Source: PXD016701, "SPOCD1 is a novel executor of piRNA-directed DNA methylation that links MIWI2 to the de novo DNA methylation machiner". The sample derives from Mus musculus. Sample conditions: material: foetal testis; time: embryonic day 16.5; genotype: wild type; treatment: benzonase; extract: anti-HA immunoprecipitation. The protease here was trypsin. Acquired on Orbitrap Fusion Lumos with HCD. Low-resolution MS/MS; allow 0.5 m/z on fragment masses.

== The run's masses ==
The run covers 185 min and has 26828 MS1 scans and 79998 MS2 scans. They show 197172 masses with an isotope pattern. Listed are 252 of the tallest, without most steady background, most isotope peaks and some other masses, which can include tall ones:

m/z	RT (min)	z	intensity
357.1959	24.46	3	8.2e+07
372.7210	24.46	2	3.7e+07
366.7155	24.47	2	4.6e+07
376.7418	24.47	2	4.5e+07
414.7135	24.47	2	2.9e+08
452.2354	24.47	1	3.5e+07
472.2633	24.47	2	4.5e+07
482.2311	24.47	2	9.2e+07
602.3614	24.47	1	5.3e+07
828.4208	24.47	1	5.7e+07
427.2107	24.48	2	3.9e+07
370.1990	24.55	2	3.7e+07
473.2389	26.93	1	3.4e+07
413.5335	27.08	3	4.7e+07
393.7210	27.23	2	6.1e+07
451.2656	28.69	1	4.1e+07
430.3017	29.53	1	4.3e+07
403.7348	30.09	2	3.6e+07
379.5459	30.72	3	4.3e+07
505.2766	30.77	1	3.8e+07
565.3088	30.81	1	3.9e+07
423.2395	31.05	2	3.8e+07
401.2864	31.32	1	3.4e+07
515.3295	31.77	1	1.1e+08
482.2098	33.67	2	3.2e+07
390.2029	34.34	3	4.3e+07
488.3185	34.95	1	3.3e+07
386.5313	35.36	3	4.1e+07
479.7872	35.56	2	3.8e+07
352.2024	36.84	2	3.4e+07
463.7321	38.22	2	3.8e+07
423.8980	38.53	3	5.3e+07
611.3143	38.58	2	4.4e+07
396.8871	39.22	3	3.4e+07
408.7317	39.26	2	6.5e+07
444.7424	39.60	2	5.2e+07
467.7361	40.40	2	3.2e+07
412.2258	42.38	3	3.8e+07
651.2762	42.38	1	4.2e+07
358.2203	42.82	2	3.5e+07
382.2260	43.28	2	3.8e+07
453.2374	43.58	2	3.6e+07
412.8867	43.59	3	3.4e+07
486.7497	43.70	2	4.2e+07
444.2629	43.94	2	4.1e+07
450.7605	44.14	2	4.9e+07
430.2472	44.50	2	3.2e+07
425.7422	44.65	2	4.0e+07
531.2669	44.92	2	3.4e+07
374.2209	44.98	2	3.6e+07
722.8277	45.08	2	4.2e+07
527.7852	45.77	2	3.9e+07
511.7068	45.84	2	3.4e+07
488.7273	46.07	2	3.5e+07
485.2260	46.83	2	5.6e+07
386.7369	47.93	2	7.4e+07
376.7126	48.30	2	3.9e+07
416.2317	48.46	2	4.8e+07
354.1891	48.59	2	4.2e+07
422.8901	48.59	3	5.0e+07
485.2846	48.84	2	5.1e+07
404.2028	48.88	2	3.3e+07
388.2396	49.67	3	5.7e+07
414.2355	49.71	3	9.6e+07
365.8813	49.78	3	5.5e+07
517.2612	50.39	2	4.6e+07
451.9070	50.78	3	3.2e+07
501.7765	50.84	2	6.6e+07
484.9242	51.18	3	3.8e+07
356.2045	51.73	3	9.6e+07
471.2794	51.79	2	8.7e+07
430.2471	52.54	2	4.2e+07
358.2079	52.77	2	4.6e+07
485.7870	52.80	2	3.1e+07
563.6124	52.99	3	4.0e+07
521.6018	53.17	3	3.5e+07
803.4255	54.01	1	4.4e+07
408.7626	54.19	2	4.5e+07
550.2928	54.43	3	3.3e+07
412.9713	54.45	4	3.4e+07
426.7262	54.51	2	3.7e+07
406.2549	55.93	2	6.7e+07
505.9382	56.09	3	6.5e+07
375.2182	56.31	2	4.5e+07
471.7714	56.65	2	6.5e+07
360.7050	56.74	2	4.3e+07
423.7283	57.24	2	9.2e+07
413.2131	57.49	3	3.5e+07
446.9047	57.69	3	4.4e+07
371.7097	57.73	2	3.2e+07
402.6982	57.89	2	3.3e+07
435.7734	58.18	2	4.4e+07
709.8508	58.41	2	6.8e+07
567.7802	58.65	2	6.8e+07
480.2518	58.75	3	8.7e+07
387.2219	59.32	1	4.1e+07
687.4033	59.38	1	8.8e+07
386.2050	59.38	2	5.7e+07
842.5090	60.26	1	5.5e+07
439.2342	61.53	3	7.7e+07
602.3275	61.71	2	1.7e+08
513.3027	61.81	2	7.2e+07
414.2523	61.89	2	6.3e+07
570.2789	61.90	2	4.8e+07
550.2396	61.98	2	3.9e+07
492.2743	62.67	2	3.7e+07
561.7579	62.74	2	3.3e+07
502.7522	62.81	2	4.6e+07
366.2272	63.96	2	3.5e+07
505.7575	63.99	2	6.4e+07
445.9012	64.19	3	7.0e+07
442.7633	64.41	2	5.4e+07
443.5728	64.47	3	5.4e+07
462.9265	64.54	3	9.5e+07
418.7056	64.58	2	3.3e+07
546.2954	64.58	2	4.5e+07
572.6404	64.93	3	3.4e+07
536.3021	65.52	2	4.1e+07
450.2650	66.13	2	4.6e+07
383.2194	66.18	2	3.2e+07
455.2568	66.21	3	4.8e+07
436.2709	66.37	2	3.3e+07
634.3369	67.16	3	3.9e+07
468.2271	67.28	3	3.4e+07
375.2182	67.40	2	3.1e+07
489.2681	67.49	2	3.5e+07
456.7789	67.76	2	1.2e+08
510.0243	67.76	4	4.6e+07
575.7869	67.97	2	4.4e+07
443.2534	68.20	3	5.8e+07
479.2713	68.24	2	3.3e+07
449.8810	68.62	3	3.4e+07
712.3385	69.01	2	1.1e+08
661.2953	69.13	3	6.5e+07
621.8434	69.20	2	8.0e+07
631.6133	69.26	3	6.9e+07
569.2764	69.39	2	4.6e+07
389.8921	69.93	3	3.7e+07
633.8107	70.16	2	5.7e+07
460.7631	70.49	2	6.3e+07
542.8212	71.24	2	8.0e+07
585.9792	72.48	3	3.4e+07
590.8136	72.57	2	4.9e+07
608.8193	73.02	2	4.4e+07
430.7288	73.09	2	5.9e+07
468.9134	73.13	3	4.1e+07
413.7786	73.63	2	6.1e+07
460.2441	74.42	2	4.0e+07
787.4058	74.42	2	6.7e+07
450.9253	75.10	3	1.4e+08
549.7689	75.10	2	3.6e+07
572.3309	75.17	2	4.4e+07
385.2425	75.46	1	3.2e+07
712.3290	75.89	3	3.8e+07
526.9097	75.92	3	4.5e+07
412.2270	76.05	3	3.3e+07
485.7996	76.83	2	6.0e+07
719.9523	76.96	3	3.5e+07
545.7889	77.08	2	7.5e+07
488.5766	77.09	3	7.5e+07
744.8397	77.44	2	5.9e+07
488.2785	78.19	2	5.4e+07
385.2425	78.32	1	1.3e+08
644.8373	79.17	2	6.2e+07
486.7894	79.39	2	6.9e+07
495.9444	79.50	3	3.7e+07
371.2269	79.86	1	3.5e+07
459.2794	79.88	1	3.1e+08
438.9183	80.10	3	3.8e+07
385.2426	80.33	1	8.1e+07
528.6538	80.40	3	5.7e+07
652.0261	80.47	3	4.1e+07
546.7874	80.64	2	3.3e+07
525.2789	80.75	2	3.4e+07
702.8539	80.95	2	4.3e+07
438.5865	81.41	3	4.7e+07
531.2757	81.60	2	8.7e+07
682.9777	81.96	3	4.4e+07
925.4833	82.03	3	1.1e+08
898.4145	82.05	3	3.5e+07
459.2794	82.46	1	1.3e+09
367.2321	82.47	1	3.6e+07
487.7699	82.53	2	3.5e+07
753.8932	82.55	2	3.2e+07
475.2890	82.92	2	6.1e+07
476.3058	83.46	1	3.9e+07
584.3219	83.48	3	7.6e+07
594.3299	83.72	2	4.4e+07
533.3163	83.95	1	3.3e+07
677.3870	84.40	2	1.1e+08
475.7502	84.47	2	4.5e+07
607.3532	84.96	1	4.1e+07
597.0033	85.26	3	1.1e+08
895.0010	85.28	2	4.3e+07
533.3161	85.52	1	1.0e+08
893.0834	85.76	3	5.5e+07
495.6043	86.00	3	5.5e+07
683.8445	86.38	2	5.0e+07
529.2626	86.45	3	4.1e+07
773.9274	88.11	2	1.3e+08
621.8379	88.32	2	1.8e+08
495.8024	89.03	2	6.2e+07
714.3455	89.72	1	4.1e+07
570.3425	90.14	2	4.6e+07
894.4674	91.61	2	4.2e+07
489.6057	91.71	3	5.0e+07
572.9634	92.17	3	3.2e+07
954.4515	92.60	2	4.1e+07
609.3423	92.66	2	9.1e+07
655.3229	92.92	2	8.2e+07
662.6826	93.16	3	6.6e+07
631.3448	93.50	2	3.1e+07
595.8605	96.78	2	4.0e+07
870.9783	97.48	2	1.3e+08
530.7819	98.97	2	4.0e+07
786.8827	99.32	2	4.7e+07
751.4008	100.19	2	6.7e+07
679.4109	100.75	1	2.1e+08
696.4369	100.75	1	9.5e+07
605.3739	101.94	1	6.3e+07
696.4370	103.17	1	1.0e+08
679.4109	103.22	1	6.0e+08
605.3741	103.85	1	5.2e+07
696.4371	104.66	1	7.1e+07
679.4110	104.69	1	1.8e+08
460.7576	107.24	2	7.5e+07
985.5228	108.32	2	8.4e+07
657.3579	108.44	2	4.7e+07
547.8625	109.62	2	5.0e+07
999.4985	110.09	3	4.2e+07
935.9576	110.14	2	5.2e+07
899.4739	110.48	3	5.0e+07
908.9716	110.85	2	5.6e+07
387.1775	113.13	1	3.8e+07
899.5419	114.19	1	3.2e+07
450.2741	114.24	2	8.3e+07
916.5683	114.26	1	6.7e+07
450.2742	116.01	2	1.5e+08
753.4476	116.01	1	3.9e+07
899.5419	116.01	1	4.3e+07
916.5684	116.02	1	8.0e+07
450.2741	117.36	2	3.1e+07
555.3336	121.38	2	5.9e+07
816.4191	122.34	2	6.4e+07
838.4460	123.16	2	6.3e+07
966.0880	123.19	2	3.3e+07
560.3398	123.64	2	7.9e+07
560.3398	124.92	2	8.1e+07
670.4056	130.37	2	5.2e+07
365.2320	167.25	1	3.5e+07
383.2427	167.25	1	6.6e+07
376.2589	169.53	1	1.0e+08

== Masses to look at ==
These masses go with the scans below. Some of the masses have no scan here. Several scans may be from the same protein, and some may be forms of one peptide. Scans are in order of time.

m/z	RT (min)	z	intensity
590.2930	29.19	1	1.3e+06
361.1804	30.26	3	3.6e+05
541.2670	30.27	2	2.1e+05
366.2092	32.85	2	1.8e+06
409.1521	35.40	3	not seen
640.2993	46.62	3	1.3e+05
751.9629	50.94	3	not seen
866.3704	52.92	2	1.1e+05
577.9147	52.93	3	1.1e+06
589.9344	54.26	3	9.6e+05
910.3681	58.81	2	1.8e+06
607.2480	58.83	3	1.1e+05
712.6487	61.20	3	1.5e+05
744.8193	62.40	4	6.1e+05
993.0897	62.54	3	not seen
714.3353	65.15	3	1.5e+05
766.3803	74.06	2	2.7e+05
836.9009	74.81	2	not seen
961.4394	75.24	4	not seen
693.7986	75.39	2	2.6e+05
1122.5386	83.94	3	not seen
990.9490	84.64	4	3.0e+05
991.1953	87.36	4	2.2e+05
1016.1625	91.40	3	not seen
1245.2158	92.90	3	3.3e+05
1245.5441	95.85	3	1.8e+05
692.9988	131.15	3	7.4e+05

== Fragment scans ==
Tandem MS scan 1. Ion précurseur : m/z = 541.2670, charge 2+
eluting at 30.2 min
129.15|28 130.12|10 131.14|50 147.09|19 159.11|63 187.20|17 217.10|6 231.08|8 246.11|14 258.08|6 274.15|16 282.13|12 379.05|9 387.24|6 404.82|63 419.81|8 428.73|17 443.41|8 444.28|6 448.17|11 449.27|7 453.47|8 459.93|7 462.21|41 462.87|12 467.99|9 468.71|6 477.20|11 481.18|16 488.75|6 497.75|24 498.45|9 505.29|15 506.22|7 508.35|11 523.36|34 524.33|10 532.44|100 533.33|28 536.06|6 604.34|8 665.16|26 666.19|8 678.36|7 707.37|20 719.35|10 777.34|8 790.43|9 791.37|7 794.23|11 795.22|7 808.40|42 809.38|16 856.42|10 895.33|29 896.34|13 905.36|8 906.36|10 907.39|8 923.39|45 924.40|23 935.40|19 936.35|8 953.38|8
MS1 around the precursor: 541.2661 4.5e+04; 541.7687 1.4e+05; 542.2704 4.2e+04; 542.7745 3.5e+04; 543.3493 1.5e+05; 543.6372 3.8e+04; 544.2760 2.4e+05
Identified fragments: 147.09 [y1], 707.37 [y5], 808.40 [y6], 404.82 [y6^2], 923.39 [y7], 462.21 [y7^2], 497.75 [y8^2], 159.11 [b2], 274.15 [b3], 678.36 [b6], 935.40 [b8], 129.15 [y1-18], 258.08 [y2-18], 387.24 [y3-17], 790.43 [y6-18], 906.36 [y7-17], 488.75 [y8-18^2], 131.14 [a2], 246.11 [a3], 532.44 [precursor-18^2], 809.38 [y6+i], 924.40 [y7+i], 936.35 [b8+i]
Possible identities:
1) SADTFRQEK 99%
Protein: Fibulin-1 (Fbln1, Q08879)

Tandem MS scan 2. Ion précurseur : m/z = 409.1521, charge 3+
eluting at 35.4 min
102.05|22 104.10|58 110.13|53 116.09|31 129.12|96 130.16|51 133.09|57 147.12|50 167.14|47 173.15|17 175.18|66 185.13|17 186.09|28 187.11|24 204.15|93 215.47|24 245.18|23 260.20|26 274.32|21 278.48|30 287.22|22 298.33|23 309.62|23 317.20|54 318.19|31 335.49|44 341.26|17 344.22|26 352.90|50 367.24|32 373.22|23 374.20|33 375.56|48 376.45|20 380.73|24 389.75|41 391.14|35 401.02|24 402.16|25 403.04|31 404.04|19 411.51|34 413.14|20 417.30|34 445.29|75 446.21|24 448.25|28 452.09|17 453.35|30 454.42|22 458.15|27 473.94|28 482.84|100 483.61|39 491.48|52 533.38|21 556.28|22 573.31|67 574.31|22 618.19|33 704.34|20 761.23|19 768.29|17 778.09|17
Identified fragments: 147.12 [y1], 204.15 [y2], 317.20 [y3], 448.25 [y4], 768.29 [y6], 453.35 [y7^2], 533.38 [y8^2], 458.15 [b3], 618.19 [b4], 309.62 [b4^2], 778.09 [b5], 389.75 [b5^2], 129.12 [y1-18], 186.09 [y2-18], 380.73 [b5-18^2], 133.09 [a1], 104.10 [Imm-M], 110.13 [Imm-H]
Possible identities:
1) C[+57.0215]C[+57.0215]HC[+57.0215]C[+57.0215]MLGK 99%
Protein: Fibulin-1 (Fbln1, Q08879)

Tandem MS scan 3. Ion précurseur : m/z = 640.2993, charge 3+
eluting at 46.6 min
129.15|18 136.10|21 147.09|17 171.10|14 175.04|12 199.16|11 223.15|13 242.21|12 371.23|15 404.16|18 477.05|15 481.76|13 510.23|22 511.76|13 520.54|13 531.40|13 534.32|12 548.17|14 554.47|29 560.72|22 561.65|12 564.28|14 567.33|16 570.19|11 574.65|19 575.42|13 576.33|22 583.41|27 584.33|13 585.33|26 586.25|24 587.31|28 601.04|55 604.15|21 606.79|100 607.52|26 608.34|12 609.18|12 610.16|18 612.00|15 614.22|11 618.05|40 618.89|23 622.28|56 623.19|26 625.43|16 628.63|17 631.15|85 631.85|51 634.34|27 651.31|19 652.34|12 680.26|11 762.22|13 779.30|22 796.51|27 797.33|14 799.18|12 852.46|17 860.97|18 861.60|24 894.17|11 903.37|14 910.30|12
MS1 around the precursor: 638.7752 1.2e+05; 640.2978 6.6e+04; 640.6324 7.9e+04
Identified fragments: 175.04 [y1], 404.16 [y4], 564.28 [y5], 651.31 [y6], 779.30 [y7], 560.72 [y10^2], 796.51 [y14^2], 860.97 [y15^2], 606.79 [y16^3], 199.16 [b2], 171.10 [a2]
Possible identities:
1) TPEETKLPEDQSC[+57.0215]SAAR 90%

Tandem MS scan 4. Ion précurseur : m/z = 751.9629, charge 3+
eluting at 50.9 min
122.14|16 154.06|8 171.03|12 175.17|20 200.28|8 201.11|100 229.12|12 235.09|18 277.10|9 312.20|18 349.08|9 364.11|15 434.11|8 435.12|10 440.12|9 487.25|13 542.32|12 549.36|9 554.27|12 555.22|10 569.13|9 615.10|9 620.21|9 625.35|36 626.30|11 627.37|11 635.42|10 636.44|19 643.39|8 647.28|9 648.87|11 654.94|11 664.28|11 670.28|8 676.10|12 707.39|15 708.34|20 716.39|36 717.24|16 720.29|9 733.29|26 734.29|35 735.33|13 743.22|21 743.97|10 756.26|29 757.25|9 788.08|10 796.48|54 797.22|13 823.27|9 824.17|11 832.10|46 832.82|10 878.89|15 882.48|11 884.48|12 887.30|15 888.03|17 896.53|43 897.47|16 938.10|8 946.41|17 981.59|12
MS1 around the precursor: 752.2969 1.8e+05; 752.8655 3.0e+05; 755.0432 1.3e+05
Identified fragments: 175.17 [y1], 312.20 [y2], 440.12 [y3], 554.27 [y4], 625.35 [y5], 756.26 [y6], 884.48 [y7], 636.44 [y11^2], 716.39 [y12^2], 796.48 [y13^2], 832.10 [y14^2], 896.53 [y15^2], 229.12 [b2], 823.27 [b7], 201.11 [a2], 626.30 [y5+i], 757.25 [y6+i]
Possible identities:
1) DISM[+15.9949]EAC[+57.0215]C[+57.0215]TDGNQMANQHR 99%
Protein: Fibulin-1 (Fbln1, Q08879)

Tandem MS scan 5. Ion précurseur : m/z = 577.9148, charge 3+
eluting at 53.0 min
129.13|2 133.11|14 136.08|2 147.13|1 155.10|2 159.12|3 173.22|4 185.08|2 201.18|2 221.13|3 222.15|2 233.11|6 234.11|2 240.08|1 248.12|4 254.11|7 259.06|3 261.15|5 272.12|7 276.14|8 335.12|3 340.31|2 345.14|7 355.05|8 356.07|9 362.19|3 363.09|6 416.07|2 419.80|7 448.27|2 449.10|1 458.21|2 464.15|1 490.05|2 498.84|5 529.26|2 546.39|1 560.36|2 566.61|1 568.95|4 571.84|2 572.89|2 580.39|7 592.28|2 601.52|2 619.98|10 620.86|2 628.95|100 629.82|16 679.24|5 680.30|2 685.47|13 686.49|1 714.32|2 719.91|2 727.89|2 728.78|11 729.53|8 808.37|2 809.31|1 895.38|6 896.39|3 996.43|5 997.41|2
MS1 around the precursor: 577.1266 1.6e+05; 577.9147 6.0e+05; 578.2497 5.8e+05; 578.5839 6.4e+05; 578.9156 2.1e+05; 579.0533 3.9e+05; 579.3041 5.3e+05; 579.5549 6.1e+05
Identified fragments: 679.24 [y5], 808.37 [y6], 895.38 [y7], 996.43 [y8], 498.84 [y8^2], 580.39 [y9^2], 628.95 [y10^2], 685.47 [y11^2], 728.78 [y12^2], 276.14 [b2], 363.09 [b3], 619.98 [y10-18^2], 345.14 [b3-18], 248.12 [a2], 680.30 [y5+i], 809.31 [y6+i], 896.39 [y7+i], 997.41 [y8+i]
Possible identities:
1) DC[+57.0215]SLPYTSESKEC[+57.0215]R 99%
Protein: Fibulin-1 (Fbln1, Q08879)

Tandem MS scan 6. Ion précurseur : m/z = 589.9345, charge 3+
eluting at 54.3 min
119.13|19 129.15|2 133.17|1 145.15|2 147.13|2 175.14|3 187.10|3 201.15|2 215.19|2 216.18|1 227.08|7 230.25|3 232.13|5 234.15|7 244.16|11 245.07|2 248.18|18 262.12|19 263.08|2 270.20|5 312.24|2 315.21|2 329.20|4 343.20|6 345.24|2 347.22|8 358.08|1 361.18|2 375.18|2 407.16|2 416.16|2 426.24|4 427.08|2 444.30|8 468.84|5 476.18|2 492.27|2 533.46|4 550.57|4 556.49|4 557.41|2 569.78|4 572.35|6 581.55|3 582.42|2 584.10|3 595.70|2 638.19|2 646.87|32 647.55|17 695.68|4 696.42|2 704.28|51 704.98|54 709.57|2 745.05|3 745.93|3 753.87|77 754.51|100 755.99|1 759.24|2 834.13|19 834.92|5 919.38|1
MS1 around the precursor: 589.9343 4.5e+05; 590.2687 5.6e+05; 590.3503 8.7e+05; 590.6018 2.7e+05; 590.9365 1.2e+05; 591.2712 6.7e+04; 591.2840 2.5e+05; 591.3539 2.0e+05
Identified fragments: 175.14 [y1], 232.13 [y2], 329.20 [y3], 468.84 [y7^2], 533.46 [y8^2], 646.87 [y10^2], 704.28 [y11^2], 753.87 [y12^2], 834.13 [y13^2], 262.12 [b2], 361.18 [b3], 215.19 [y2-17], 244.16 [b2-18], 343.20 [b3-18], 234.15 [a2]
Possible identities:
1) TC[+57.0215]VDINEC[+57.0215]QRYPGR 99%
Protein: Fibulin-1 (Fbln1, Q08879)

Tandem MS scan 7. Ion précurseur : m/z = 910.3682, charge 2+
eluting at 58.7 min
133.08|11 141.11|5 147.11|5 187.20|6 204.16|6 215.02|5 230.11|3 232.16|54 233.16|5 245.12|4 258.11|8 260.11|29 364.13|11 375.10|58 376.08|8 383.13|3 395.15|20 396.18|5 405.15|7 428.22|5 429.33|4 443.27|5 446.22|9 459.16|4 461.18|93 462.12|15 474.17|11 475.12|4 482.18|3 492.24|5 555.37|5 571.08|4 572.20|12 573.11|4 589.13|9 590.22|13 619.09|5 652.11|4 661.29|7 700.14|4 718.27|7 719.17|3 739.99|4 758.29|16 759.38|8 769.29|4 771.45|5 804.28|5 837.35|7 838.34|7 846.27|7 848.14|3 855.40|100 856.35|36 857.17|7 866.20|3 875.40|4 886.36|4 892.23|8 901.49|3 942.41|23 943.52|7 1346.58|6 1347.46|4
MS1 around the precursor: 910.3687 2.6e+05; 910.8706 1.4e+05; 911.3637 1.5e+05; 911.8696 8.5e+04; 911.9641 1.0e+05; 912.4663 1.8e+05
Identified fragments: 147.11 [y1], 204.16 [y2], 364.13 [y3], 461.18 [y4], 590.22 [y5], 661.29 [y6], 758.29 [y7], 855.40 [y8], 428.22 [y8^2], 942.41 [y9], 1346.58 [y12], 260.11 [b2], 375.10 [b3], 474.17 [b4], 589.13 [b5], 718.27 [b6], 443.27 [y4-18], 837.35 [y8-18], 838.34 [y8-17], 700.14 [b6-18], 133.08 [a1], 232.16 [a2], 446.22 [a4], 572.20 [y5-18 or b5-17], 901.49 [precursor-18^2], 376.08 [b3+i], 462.12 [y4+i], 475.12 [b4+i], 719.17 [b6+i], 759.38 [y7+i], 856.35 [y8+i], 943.52 [y9+i], 1347.46 [y12+i]
Possible identities:
1) C[+57.0215]VDVDEC[+57.0215]SPPAEPC[+57.0215]GK 99%
Protein: Fibulin-1 (Fbln1, Q08879)

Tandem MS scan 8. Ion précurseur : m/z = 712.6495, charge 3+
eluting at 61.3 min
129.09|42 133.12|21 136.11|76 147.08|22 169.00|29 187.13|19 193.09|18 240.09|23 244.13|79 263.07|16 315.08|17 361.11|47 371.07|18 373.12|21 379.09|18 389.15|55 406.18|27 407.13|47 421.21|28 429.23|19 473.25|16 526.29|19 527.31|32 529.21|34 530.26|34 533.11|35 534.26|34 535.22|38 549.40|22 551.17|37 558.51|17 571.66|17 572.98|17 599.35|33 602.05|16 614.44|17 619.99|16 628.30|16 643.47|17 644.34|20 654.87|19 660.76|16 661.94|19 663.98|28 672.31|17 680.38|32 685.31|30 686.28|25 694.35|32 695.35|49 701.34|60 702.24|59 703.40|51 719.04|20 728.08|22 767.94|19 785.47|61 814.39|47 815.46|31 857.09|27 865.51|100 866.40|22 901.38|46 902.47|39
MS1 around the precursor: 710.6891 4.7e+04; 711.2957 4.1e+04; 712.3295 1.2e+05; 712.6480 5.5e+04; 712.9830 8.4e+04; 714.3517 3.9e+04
Identified fragments: 147.08 [y1], 244.13 [y2], 527.31 [y4], 628.30 [y5], 685.31 [y6], 814.39 [y7], 901.38 [y8], 535.22 [y10^2], 599.35 [y11^2], 663.98 [y12^2], 728.08 [y13^2], 785.47 [y14^2], 865.51 [y15^2], 187.13 [b2], 407.13 [b4], 661.94 [b12^2], 129.09 [y1-18], 169.00 [b2-18], 389.15 [b4-18], 379.09 [a4], 136.11 [Imm-Y], 815.46 [y7+i]
Possible identities:
1) EGGYC[+57.0215]DQEKPASEGTPWPK 99%
Protein: Protein HEXIM2 (Hexim2, Q3TVI4)

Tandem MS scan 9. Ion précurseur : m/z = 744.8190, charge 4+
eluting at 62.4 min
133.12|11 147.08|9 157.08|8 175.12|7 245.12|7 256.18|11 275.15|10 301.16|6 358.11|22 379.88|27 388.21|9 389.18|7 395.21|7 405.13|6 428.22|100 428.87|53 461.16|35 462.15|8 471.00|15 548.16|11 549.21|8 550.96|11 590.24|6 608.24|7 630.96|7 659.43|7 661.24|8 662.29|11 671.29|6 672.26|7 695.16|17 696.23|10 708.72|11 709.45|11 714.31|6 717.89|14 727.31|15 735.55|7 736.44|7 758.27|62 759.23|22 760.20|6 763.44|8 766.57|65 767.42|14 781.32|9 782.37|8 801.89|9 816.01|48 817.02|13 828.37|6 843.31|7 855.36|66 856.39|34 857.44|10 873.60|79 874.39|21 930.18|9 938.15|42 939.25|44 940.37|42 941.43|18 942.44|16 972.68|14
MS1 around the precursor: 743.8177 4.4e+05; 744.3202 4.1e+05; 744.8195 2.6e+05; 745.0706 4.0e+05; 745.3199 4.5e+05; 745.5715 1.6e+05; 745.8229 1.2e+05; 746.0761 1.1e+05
Compared with scan 7, the neutral mass is about 1156.53 Da heavier. Shared peaks include scan 7's y1, y4, y5, y6, y7, y8, y8^2 and y9.
Identified fragments: 147.08 [y1], 461.16 [y4], 590.24 [y5], 661.24 [y6], 758.27 [y7], 379.88 [y7^2], 855.36 [y8], 428.22 [y8^2], 942.44 [y9], 358.11 [b3], 714.31 [b6], 843.31 [b7], 708.72 [b12^2], 766.57 [b13^2], 816.01 [b14^2], 873.60 [b15^2], 938.15 [b16^2], 462.15 [y4+i], 759.23 [y7+i], 856.39 [y8+i]
Possible identities:
1) GYHLNEEGTRC[+57.0215]VDVDEC[+57.0215]SPPAEPC[+57.0215]GK 99%
Protein: Fibulin-1 (Fbln1, Q08879)

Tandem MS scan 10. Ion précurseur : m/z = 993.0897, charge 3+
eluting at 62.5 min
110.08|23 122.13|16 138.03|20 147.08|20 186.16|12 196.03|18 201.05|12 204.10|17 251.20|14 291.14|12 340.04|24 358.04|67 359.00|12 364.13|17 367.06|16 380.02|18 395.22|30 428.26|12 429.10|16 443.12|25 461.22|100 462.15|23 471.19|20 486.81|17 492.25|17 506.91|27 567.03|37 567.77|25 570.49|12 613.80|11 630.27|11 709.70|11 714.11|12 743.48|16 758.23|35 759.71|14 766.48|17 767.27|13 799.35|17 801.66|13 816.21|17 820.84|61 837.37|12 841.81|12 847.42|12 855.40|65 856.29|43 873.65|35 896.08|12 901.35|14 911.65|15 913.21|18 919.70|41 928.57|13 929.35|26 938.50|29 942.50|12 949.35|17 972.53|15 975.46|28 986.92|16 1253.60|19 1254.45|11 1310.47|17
Identified fragments: 147.08 [y1], 204.10 [y2], 364.13 [y3], 461.22 [y4], 758.23 [y7], 855.40 [y8], 428.26 [y8^2], 942.50 [y9], 1253.60 [y22^2], 919.70 [y24^3], 358.04 [b3], 471.19 [b4], 766.48 [b13^2], 837.37 [y8-18], 901.35 [y16-18^2], 340.04 [b3-18], 873.65 [b15^2 or y23^3], 986.92 [precursor-18^3], 110.08 [Imm-H], 359.00 [b3+i], 462.15 [y4+i], 856.29 [y8+i]
Possible identities:
1) GYHLNEEGTRC[+57.0215]VDVDEC[+57.0215]SPPAEPC[+57.0215]GK picked at isotope +1 98%
Protein: Fibulin-1 (Fbln1, Q08879)

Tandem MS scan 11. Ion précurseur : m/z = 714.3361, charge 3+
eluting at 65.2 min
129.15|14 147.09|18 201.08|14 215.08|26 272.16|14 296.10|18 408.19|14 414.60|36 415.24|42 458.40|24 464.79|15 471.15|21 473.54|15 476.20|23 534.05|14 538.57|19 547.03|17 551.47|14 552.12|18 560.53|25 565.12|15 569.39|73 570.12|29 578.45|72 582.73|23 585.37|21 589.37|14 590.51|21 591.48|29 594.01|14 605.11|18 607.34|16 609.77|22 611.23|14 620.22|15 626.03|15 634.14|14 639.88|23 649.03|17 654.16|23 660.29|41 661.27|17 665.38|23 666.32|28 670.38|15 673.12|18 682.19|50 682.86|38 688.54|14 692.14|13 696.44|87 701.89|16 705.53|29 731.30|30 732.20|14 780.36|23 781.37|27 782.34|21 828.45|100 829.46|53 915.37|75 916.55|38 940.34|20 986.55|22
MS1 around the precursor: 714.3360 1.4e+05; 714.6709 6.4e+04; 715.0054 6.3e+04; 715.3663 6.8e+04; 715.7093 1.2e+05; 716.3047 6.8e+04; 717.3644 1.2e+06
Identified fragments: 147.09 [y1], 476.20 [y4], 589.37 [y5], 660.29 [y6], 731.30 [y7], 828.45 [y8], 414.60 [y8^2], 915.37 [y9], 458.40 [y9^2], 986.55 [y10], 215.08 [b2], 666.32 [b6], 780.36 [b7], 940.34 [b8], 578.45 [b10^2], 201.08 [y2-17], 296.10 [b3-18], 569.39 [b10-18^2], 661.27 [y6+i], 732.20 [y7+i], 829.46 [y8+i], 916.55 [y9+i]
Possible identities:
1) [+42.0106]-ATVNHTNC[+57.0215]NTASPAALEEAK 99%
Protein: Protein HEXIM2 (Hexim2, Q3TVI4)

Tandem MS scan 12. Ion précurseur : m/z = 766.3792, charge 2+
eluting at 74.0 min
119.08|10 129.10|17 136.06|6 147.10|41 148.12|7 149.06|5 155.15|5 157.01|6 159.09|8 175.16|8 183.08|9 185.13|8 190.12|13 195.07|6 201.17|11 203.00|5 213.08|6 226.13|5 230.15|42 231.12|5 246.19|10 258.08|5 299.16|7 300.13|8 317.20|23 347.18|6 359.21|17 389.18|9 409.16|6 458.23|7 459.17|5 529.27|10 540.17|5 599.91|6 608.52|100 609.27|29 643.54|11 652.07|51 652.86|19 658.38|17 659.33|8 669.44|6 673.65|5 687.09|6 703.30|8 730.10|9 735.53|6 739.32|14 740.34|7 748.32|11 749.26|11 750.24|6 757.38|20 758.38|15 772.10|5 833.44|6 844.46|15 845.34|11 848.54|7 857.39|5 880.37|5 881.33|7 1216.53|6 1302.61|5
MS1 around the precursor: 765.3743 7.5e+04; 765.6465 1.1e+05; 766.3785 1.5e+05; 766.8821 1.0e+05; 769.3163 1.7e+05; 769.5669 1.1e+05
Identified fragments: 175.16 [y1], 246.19 [y2], 359.21 [y3], 458.23 [y4], 529.27 [y5], 658.38 [y6], 844.46 [y8], 608.52 [y12^2], 1302.61 [y13], 652.07 [y13^2], 230.15 [b2], 317.20 [b3], 157.01 [y1-18], 213.08 [b2-17], 299.16 [b3-18], 300.13 [b3-17], 857.39 [b9-17], 659.33 [y6+i]
Possible identities:
1) TQSPGGC[+57.0215]SVEAVLAR 99%
Protein: Protein HEXIM2 (Hexim2, Q3TVI4)

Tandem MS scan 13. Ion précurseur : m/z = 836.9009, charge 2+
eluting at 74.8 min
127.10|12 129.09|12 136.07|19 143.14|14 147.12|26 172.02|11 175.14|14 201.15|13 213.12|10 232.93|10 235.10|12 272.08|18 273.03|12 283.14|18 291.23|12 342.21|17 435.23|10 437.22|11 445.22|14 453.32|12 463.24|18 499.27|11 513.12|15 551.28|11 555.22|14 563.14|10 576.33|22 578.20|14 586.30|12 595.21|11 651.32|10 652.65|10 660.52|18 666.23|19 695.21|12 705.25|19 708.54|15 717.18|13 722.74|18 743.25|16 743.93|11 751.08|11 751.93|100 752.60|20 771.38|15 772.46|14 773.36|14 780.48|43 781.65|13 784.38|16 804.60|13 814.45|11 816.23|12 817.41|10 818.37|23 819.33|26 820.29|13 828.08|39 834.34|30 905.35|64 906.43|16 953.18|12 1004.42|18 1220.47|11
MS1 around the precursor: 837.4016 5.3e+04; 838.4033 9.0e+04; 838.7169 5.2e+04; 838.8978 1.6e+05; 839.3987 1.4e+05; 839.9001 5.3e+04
Identified fragments: 175.14 [y1], 463.24 [y3], 576.33 [y4], 705.25 [y5], 834.34 [y6], 905.35 [y7], 1004.42 [y8], 1220.47 [y10], 751.93 [y13^2], 780.48 [y14^2], 435.23 [b5-18], 651.32 [b7-18], 143.14 [a2], 453.32 [b5 or y7^2], 828.08 [precursor-18^2], 906.43 [y7+i]
Possible identities:
1) LGPGQSEVAEELC[+57.0215]QR 99%
Protein: Myomegalin (Pde4dip, Q80YT7)

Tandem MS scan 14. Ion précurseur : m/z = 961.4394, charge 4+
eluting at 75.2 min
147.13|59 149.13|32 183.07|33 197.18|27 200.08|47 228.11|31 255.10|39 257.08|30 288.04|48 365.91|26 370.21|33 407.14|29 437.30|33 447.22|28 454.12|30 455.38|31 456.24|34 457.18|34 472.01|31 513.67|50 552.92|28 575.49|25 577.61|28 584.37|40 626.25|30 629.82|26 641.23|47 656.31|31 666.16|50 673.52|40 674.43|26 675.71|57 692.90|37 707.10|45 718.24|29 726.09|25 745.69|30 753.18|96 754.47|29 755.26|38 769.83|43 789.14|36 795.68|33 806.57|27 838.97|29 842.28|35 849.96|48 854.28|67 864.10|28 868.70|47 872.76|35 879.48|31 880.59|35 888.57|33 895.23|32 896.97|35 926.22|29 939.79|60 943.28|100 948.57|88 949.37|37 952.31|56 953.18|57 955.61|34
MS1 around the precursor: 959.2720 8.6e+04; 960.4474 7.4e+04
Identified fragments: 147.13 [y1], 656.31 [y5], 753.18 [y6], 854.28 [y7], 953.18 [y8], 726.09 [y13^2], 228.11 [b2], 407.14 [b4-17], 200.08 [a2], 948.57 [y28^3 or y18^2]
Possible identities:
1) QVPVMQGAGMQGASM[+15.9949]QGGSQPGGFSPGQSQVTPQDHEK picked at isotope +1 35%
2) QVPVMQGAGM[+15.9949]QGASMQGGSQPGGFSPGQSQVTPQDHEK picked at isotope +1 35%
3) QVPVM[+15.9949]QGAGMQGASMQGGSQPGGFSPGQSQVTPQDHEK picked at isotope +1 15%
Protein: Cleavage stimulation factor subunit 2 (Cstf2, Q8BIQ5)

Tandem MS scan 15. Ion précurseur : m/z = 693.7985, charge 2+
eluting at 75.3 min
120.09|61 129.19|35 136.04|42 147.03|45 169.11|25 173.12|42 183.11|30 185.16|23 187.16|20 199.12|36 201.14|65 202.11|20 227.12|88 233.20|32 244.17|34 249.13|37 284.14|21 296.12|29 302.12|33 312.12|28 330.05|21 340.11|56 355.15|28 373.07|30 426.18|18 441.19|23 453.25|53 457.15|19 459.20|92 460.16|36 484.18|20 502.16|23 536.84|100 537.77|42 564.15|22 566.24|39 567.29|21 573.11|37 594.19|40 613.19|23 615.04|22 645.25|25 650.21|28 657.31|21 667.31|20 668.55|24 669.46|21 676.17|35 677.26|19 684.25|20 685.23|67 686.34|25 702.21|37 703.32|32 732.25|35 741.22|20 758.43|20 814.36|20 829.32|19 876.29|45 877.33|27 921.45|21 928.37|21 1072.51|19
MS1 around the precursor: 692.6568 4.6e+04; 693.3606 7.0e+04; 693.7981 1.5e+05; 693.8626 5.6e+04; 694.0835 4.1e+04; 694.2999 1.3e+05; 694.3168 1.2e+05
Identified fragments: 120.09 [y1], 233.20 [y2], 459.20 [y4], 814.36 [y7], 173.12 [b2], 302.12 [b3], 373.07 [b4], 502.16 [b5], 573.11 [b6], 702.21 [b7], 928.37 [b9], 441.19 [y4-18], 667.31 [y6-18], 284.14 [b3-18], 355.15 [b4-18], 484.18 [b5-18], 684.25 [b7-18], 460.16 [y4+i]
Possible identities:
1) GDEAEAEPEPELT 99%
Protein: Endoplasmic reticulum protein SC65 (P3h4, Q8K2B0)

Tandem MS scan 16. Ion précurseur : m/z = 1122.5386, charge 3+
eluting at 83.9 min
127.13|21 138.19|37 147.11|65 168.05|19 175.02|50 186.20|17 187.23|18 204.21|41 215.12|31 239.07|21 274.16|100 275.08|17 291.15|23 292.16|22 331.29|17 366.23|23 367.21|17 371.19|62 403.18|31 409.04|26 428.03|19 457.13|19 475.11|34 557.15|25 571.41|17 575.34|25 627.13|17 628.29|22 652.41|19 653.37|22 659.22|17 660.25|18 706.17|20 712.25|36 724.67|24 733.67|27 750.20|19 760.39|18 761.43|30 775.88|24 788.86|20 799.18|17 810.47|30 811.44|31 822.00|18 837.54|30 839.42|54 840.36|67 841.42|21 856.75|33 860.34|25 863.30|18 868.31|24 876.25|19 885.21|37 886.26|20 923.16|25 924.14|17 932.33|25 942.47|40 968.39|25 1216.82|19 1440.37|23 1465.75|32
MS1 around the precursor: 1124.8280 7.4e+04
Identified fragments: 175.02 [y1], 274.16 [y2], 371.19 [y3], 186.20 [y3^2], 839.42 [y7], 968.39 [y8], 1465.75 [y13], 215.12 [b2], 653.37 [b14^2], 837.54 [b18^2], 1440.37 [b29^2], 760.39 [a8]
Possible identities:
1) LTSQGGPFSSQASGHSGSLLPEEAAEPQQDPVR picked at isotope +1 25%
Protein: Pericentrin (Pcnt, P48725), if the peptide is right

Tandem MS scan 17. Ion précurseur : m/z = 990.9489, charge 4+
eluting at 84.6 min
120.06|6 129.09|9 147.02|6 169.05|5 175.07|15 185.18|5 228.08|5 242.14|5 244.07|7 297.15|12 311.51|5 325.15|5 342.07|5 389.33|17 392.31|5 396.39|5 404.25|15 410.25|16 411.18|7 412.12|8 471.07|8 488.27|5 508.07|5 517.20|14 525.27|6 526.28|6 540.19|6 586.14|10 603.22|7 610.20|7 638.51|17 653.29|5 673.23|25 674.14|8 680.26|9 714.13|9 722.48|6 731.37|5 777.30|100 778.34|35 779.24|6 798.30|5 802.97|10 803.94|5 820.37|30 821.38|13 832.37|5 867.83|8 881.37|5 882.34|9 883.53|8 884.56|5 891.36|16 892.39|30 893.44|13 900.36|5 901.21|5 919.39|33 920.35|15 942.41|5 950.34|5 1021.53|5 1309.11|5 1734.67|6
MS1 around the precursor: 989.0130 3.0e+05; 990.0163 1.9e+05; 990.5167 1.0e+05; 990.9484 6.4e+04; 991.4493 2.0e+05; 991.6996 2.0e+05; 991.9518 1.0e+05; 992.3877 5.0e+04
Identified fragments: 175.07 [y1], 404.25 [y3], 517.20 [y4], 680.26 [y5], 777.30 [y6], 389.33 [y6^2], 892.39 [y7], 1021.53 [y8], 1734.67 [y14], 867.83 [y14^2], 228.08 [b2], 471.07 [b4], 673.23 [b6], 820.37 [b7], 919.39 [b8], 638.51 [b12^2], 731.37 [b14^2], 540.19 [b5-18], 891.36 [a8], 120.06 [Imm-F], 674.14 [b6+i], 778.34 [y6+i], 821.38 [b7+i], 893.44 [y7+i], 920.35 [b8+i]
Possible identities:
1) ARENSDFVQGNGADLQDPAKIPDEEDQEDPYLNDR 99%
Protein: Fibulin-1 (Fbln1, Q08879)

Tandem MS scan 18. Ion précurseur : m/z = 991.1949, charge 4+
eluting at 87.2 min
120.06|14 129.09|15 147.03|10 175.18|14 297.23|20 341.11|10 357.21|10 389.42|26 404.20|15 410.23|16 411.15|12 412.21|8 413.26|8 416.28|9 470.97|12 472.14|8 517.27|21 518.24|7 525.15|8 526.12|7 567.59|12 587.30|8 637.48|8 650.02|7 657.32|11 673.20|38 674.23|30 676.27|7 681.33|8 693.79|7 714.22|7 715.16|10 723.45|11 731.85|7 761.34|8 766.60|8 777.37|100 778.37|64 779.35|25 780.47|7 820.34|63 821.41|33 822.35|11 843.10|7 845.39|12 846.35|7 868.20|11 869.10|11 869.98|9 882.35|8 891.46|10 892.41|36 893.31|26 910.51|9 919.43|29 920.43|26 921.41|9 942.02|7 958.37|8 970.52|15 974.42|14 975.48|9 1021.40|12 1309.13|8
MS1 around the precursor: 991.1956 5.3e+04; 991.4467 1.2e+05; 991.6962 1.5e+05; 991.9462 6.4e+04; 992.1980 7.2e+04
Against scan 17, this peptide measures about 0.98 Da heavier. Shared peaks include that scan's b14^2, y1, y3, y4, y6, y6^2, y7 and y8.
Identified fragments: 175.18 [y1], 404.20 [y3], 517.27 [y4], 777.37 [y6], 389.42 [y6^2], 892.41 [y7], 1021.40 [y8], 357.21 [b3], 673.20 [b6], 820.34 [b7], 919.43 [b8], 731.85 [b14^2], 958.37 [b18^2], 891.46 [a8], 120.06 [Imm-F], 518.24 [y4+i], 778.37 [y6+i], 821.41 [b7+i], 893.31 [y7+i]
Possible identities:
1) ARENSDFVQGN[+0.9840]GADLQDPAKIPDEEDQEDPYLNDR 70%
2) AREN[+0.9840]SDFVQGNGADLQDPAKIPDEEDQEDPYLNDR 25%
Protein: Fibulin-1 (Fbln1, Q08879)

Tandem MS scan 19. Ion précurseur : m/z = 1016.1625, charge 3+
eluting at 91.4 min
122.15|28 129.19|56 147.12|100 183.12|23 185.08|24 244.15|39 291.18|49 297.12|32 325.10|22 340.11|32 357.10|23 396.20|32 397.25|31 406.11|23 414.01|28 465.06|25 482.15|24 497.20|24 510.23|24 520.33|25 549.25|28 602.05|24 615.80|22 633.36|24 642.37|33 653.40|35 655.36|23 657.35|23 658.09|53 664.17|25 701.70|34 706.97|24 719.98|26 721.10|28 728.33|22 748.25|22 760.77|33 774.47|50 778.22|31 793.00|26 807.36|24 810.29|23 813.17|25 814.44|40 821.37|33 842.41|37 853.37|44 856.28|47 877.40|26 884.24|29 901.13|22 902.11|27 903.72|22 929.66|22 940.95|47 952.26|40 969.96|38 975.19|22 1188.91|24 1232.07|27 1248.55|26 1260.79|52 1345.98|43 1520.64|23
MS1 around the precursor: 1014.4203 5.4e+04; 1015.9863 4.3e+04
Identified fragments: 842.41 [y8], 633.36 [y11^2], 1520.64 [y14], 853.37 [y16^2], 1188.91 [y23^2], 793.00 [y23^3], 1232.07 [y24^2], 1260.79 [y25^2], 1345.98 [y27^2], 244.15 [b2], 357.10 [b3], 414.01 [b4], 1248.55 [y11-17], 975.19 [y19-18^2], 340.11 [b3-17], 396.20 [b4-18], 510.23 [b5-17], 653.40 [b7-18], 821.37 [b9-18], 760.77 [y22^3 or y14^2]
Possible identities:
1) QDLGLGSPAQLSSSGKPGTPYYSFSATSSR 90%
Protein: Transcription factor 12 (Tcf12, Q61286)

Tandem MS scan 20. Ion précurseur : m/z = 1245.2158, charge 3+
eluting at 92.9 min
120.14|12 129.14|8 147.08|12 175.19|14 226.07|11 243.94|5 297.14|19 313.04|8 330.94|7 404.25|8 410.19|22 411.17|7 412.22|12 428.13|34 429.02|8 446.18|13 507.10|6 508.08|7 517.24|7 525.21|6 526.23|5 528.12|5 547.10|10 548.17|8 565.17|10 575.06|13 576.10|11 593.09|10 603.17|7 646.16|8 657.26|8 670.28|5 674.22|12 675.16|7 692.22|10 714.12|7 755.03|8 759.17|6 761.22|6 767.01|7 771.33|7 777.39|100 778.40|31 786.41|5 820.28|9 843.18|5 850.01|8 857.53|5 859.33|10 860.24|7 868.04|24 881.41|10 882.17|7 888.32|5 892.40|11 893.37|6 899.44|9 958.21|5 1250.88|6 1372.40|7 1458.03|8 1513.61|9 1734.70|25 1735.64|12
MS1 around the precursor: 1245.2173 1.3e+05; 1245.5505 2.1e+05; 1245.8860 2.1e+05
Compared with scan 17, this peptide measures about 227.14 Da lighter. The peaks in common include scan 17's y1, y3, y4, y6, y7, y14 and y14^2. Shifted by that mass: scan 17's b4 to 243.94 (b2 here), b6 to 446.18 (b4 here), b7 to 593.09 (b5 here), b8 to 692.22 (b6 here).
Identified fragments: 175.19 [y1], 404.25 [y3], 517.24 [y4], 777.39 [y6], 892.40 [y7], 1734.70 [y14], 868.04 [y14^2], 1250.88 [y21^2], 1372.40 [y24^2], 243.94 [b2], 446.18 [b4], 593.09 [b5], 297.14 [b5^2], 692.22 [b6], 820.28 [b7], 226.07 [b2-18], 313.04 [b3-18], 428.13 [b4-18], 859.33 [b8-18], 565.17 [a5], 575.06 [y9^2 or b5-18], 674.22 [b6-18 or b13^2], 120.14 [Imm-F], 429.02 [b4-18+i], 778.40 [y6+i], 893.37 [y7+i], 1735.64 [y14+i]
Possible identities:
1) ENSDFVQGNGADLQDPAKIPDEEDQEDPYLNDR 90%
Protein: Fibulin-1 (Fbln1, Q08879)

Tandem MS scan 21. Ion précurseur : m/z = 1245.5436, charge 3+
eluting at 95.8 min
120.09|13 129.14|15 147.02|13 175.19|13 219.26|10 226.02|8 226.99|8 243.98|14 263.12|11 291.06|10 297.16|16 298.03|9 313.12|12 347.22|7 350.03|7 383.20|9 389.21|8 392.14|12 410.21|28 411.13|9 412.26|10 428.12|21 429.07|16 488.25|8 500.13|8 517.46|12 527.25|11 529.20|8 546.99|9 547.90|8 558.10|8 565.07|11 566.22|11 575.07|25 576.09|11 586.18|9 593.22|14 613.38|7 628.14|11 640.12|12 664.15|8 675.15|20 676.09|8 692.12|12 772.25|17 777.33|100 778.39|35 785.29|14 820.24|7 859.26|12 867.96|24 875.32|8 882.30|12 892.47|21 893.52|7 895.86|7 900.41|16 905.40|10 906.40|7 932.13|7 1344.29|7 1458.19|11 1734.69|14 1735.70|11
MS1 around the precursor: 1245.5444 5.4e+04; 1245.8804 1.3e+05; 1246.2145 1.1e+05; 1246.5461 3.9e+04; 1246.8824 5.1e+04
Against scan 20, this peptide measures about 0.98 Da heavier. Recurring here: scan 20's b6, b7, y1, y4, y6, y7, y14 and y14^2.
Identified fragments: 175.19 [y1], 517.46 [y4], 777.33 [y6], 389.21 [y6^2], 892.47 [y7], 1734.69 [y14], 867.96 [y14^2], 1458.19 [y26^2], 243.98 [b2], 593.22 [b5], 297.16 [b5^2], 692.12 [b6], 820.24 [b7], 500.13 [y4-17], 875.32 [y7-17], 226.02 [b2-18], 313.12 [b3-18], 428.12 [b4-18], 859.26 [b8-18], 575.07 [b5-18 or y9^2], 675.15 [b6-17 or b13^2], 120.09 [Imm-F], 778.39 [y6+i], 893.52 [y7+i], 1735.70 [y14+i]
Possible identities:
1) ENSDFVQGN[+0.9840]GADLQDPAKIPDEEDQEDPYLNDR 65%
2) ENSDFVQGNGADLQ[+0.9840]DPAKIPDEEDQEDPYLNDR 15%
3) ENSDFVQGNGADLQDPAKIPDEEDQ[+0.9840]EDPYLNDR 5%
Protein: Fibulin-1 (Fbln1, Q08879)

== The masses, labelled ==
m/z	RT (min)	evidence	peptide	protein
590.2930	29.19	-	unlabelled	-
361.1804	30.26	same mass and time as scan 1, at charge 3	SADTFRQEK	Fbln1
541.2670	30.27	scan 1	SADTFRQEK	Fbln1
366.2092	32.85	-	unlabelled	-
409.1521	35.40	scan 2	C[+57.0215]C[+57.0215]HC[+57.0215]C[+57.0215]MLGK	Fbln1
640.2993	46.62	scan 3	TPEETKLPEDQSC[+57.0215]SAAR	-
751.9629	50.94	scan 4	DISM[+15.9949]EAC[+57.0215]C[+57.0215]TDGNQMANQHR	Fbln1
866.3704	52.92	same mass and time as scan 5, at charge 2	DC[+57.0215]SLPYTSESKEC[+57.0215]R	Fbln1
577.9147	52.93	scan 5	DC[+57.0215]SLPYTSESKEC[+57.0215]R	Fbln1
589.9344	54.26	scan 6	TC[+57.0215]VDINEC[+57.0215]QRYPGR	Fbln1
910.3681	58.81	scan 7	C[+57.0215]VDVDEC[+57.0215]SPPAEPC[+57.0215]GK	Fbln1
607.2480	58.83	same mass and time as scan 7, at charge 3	C[+57.0215]VDVDEC[+57.0215]SPPAEPC[+57.0215]GK	Fbln1
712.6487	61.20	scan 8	EGGYC[+57.0215]DQEKPASEGTPWPK	Hexim2
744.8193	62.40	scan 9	GYHLNEEGTRC[+57.0215]VDVDEC[+57.0215]SPPAEPC[+57.0215]GK	Fbln1
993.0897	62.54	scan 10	GYHLNEEGTRC[+57.0215]VDVDEC[+57.0215]SPPAEPC[+57.0215]GK picked at isotope +1	Fbln1
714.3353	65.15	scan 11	[+42.0106]-ATVNHTNC[+57.0215]NTASPAALEEAK	Hexim2
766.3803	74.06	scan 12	TQSPGGC[+57.0215]SVEAVLAR	Hexim2
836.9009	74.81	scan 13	LGPGQSEVAEELC[+57.0215]QR	Pde4dip
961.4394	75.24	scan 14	QVPVMQGAGMQGASM[+15.9949]QGGSQPGGFSPGQSQVTPQDHEK picked at isotope +1 (site uncertain)	Cstf2
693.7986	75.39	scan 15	GDEAEAEPEPELT	P3h4
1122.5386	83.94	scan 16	LTSQGGPFSSQASGHSGSLLPEEAAEPQQDPVR picked at isotope +1 (only a guess)	Pcnt, if the peptide is right
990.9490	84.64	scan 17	ARENSDFVQGNGADLQDPAKIPDEEDQEDPYLNDR	Fbln1
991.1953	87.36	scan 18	ARENSDFVQGN[+0.9840]GADLQDPAKIPDEEDQEDPYLNDR (site uncertain)	Fbln1
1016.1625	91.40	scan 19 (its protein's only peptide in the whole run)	QDLGLGSPAQLSSSGKPGTPYYSFSATSSR	Tcf12 (rests on one peptide)
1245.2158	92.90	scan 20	ENSDFVQGNGADLQDPAKIPDEEDQEDPYLNDR	Fbln1
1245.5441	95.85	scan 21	ENSDFVQGN[+0.9840]GADLQDPAKIPDEEDQEDPYLNDR (site uncertain)	Fbln1
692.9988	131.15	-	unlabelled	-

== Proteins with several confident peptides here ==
- Scans 1, 2, 4, 5, 6, 7, 9, 10, 17, 18, 20 and 21: 9 peptides of Fibulin-1 (Fbln1, Q08879). These scans cover residues 30-62, 109-117, 147-181, 346-371, 398-411 and 565-573 of its 705 residues.
- Scans 8, 11 and 12: 3 peptides of Protein HEXIM2 (Hexim2, Q3TVI4). These scans cover residues 2-21, 73-87 and 275-293 of its 313 residues.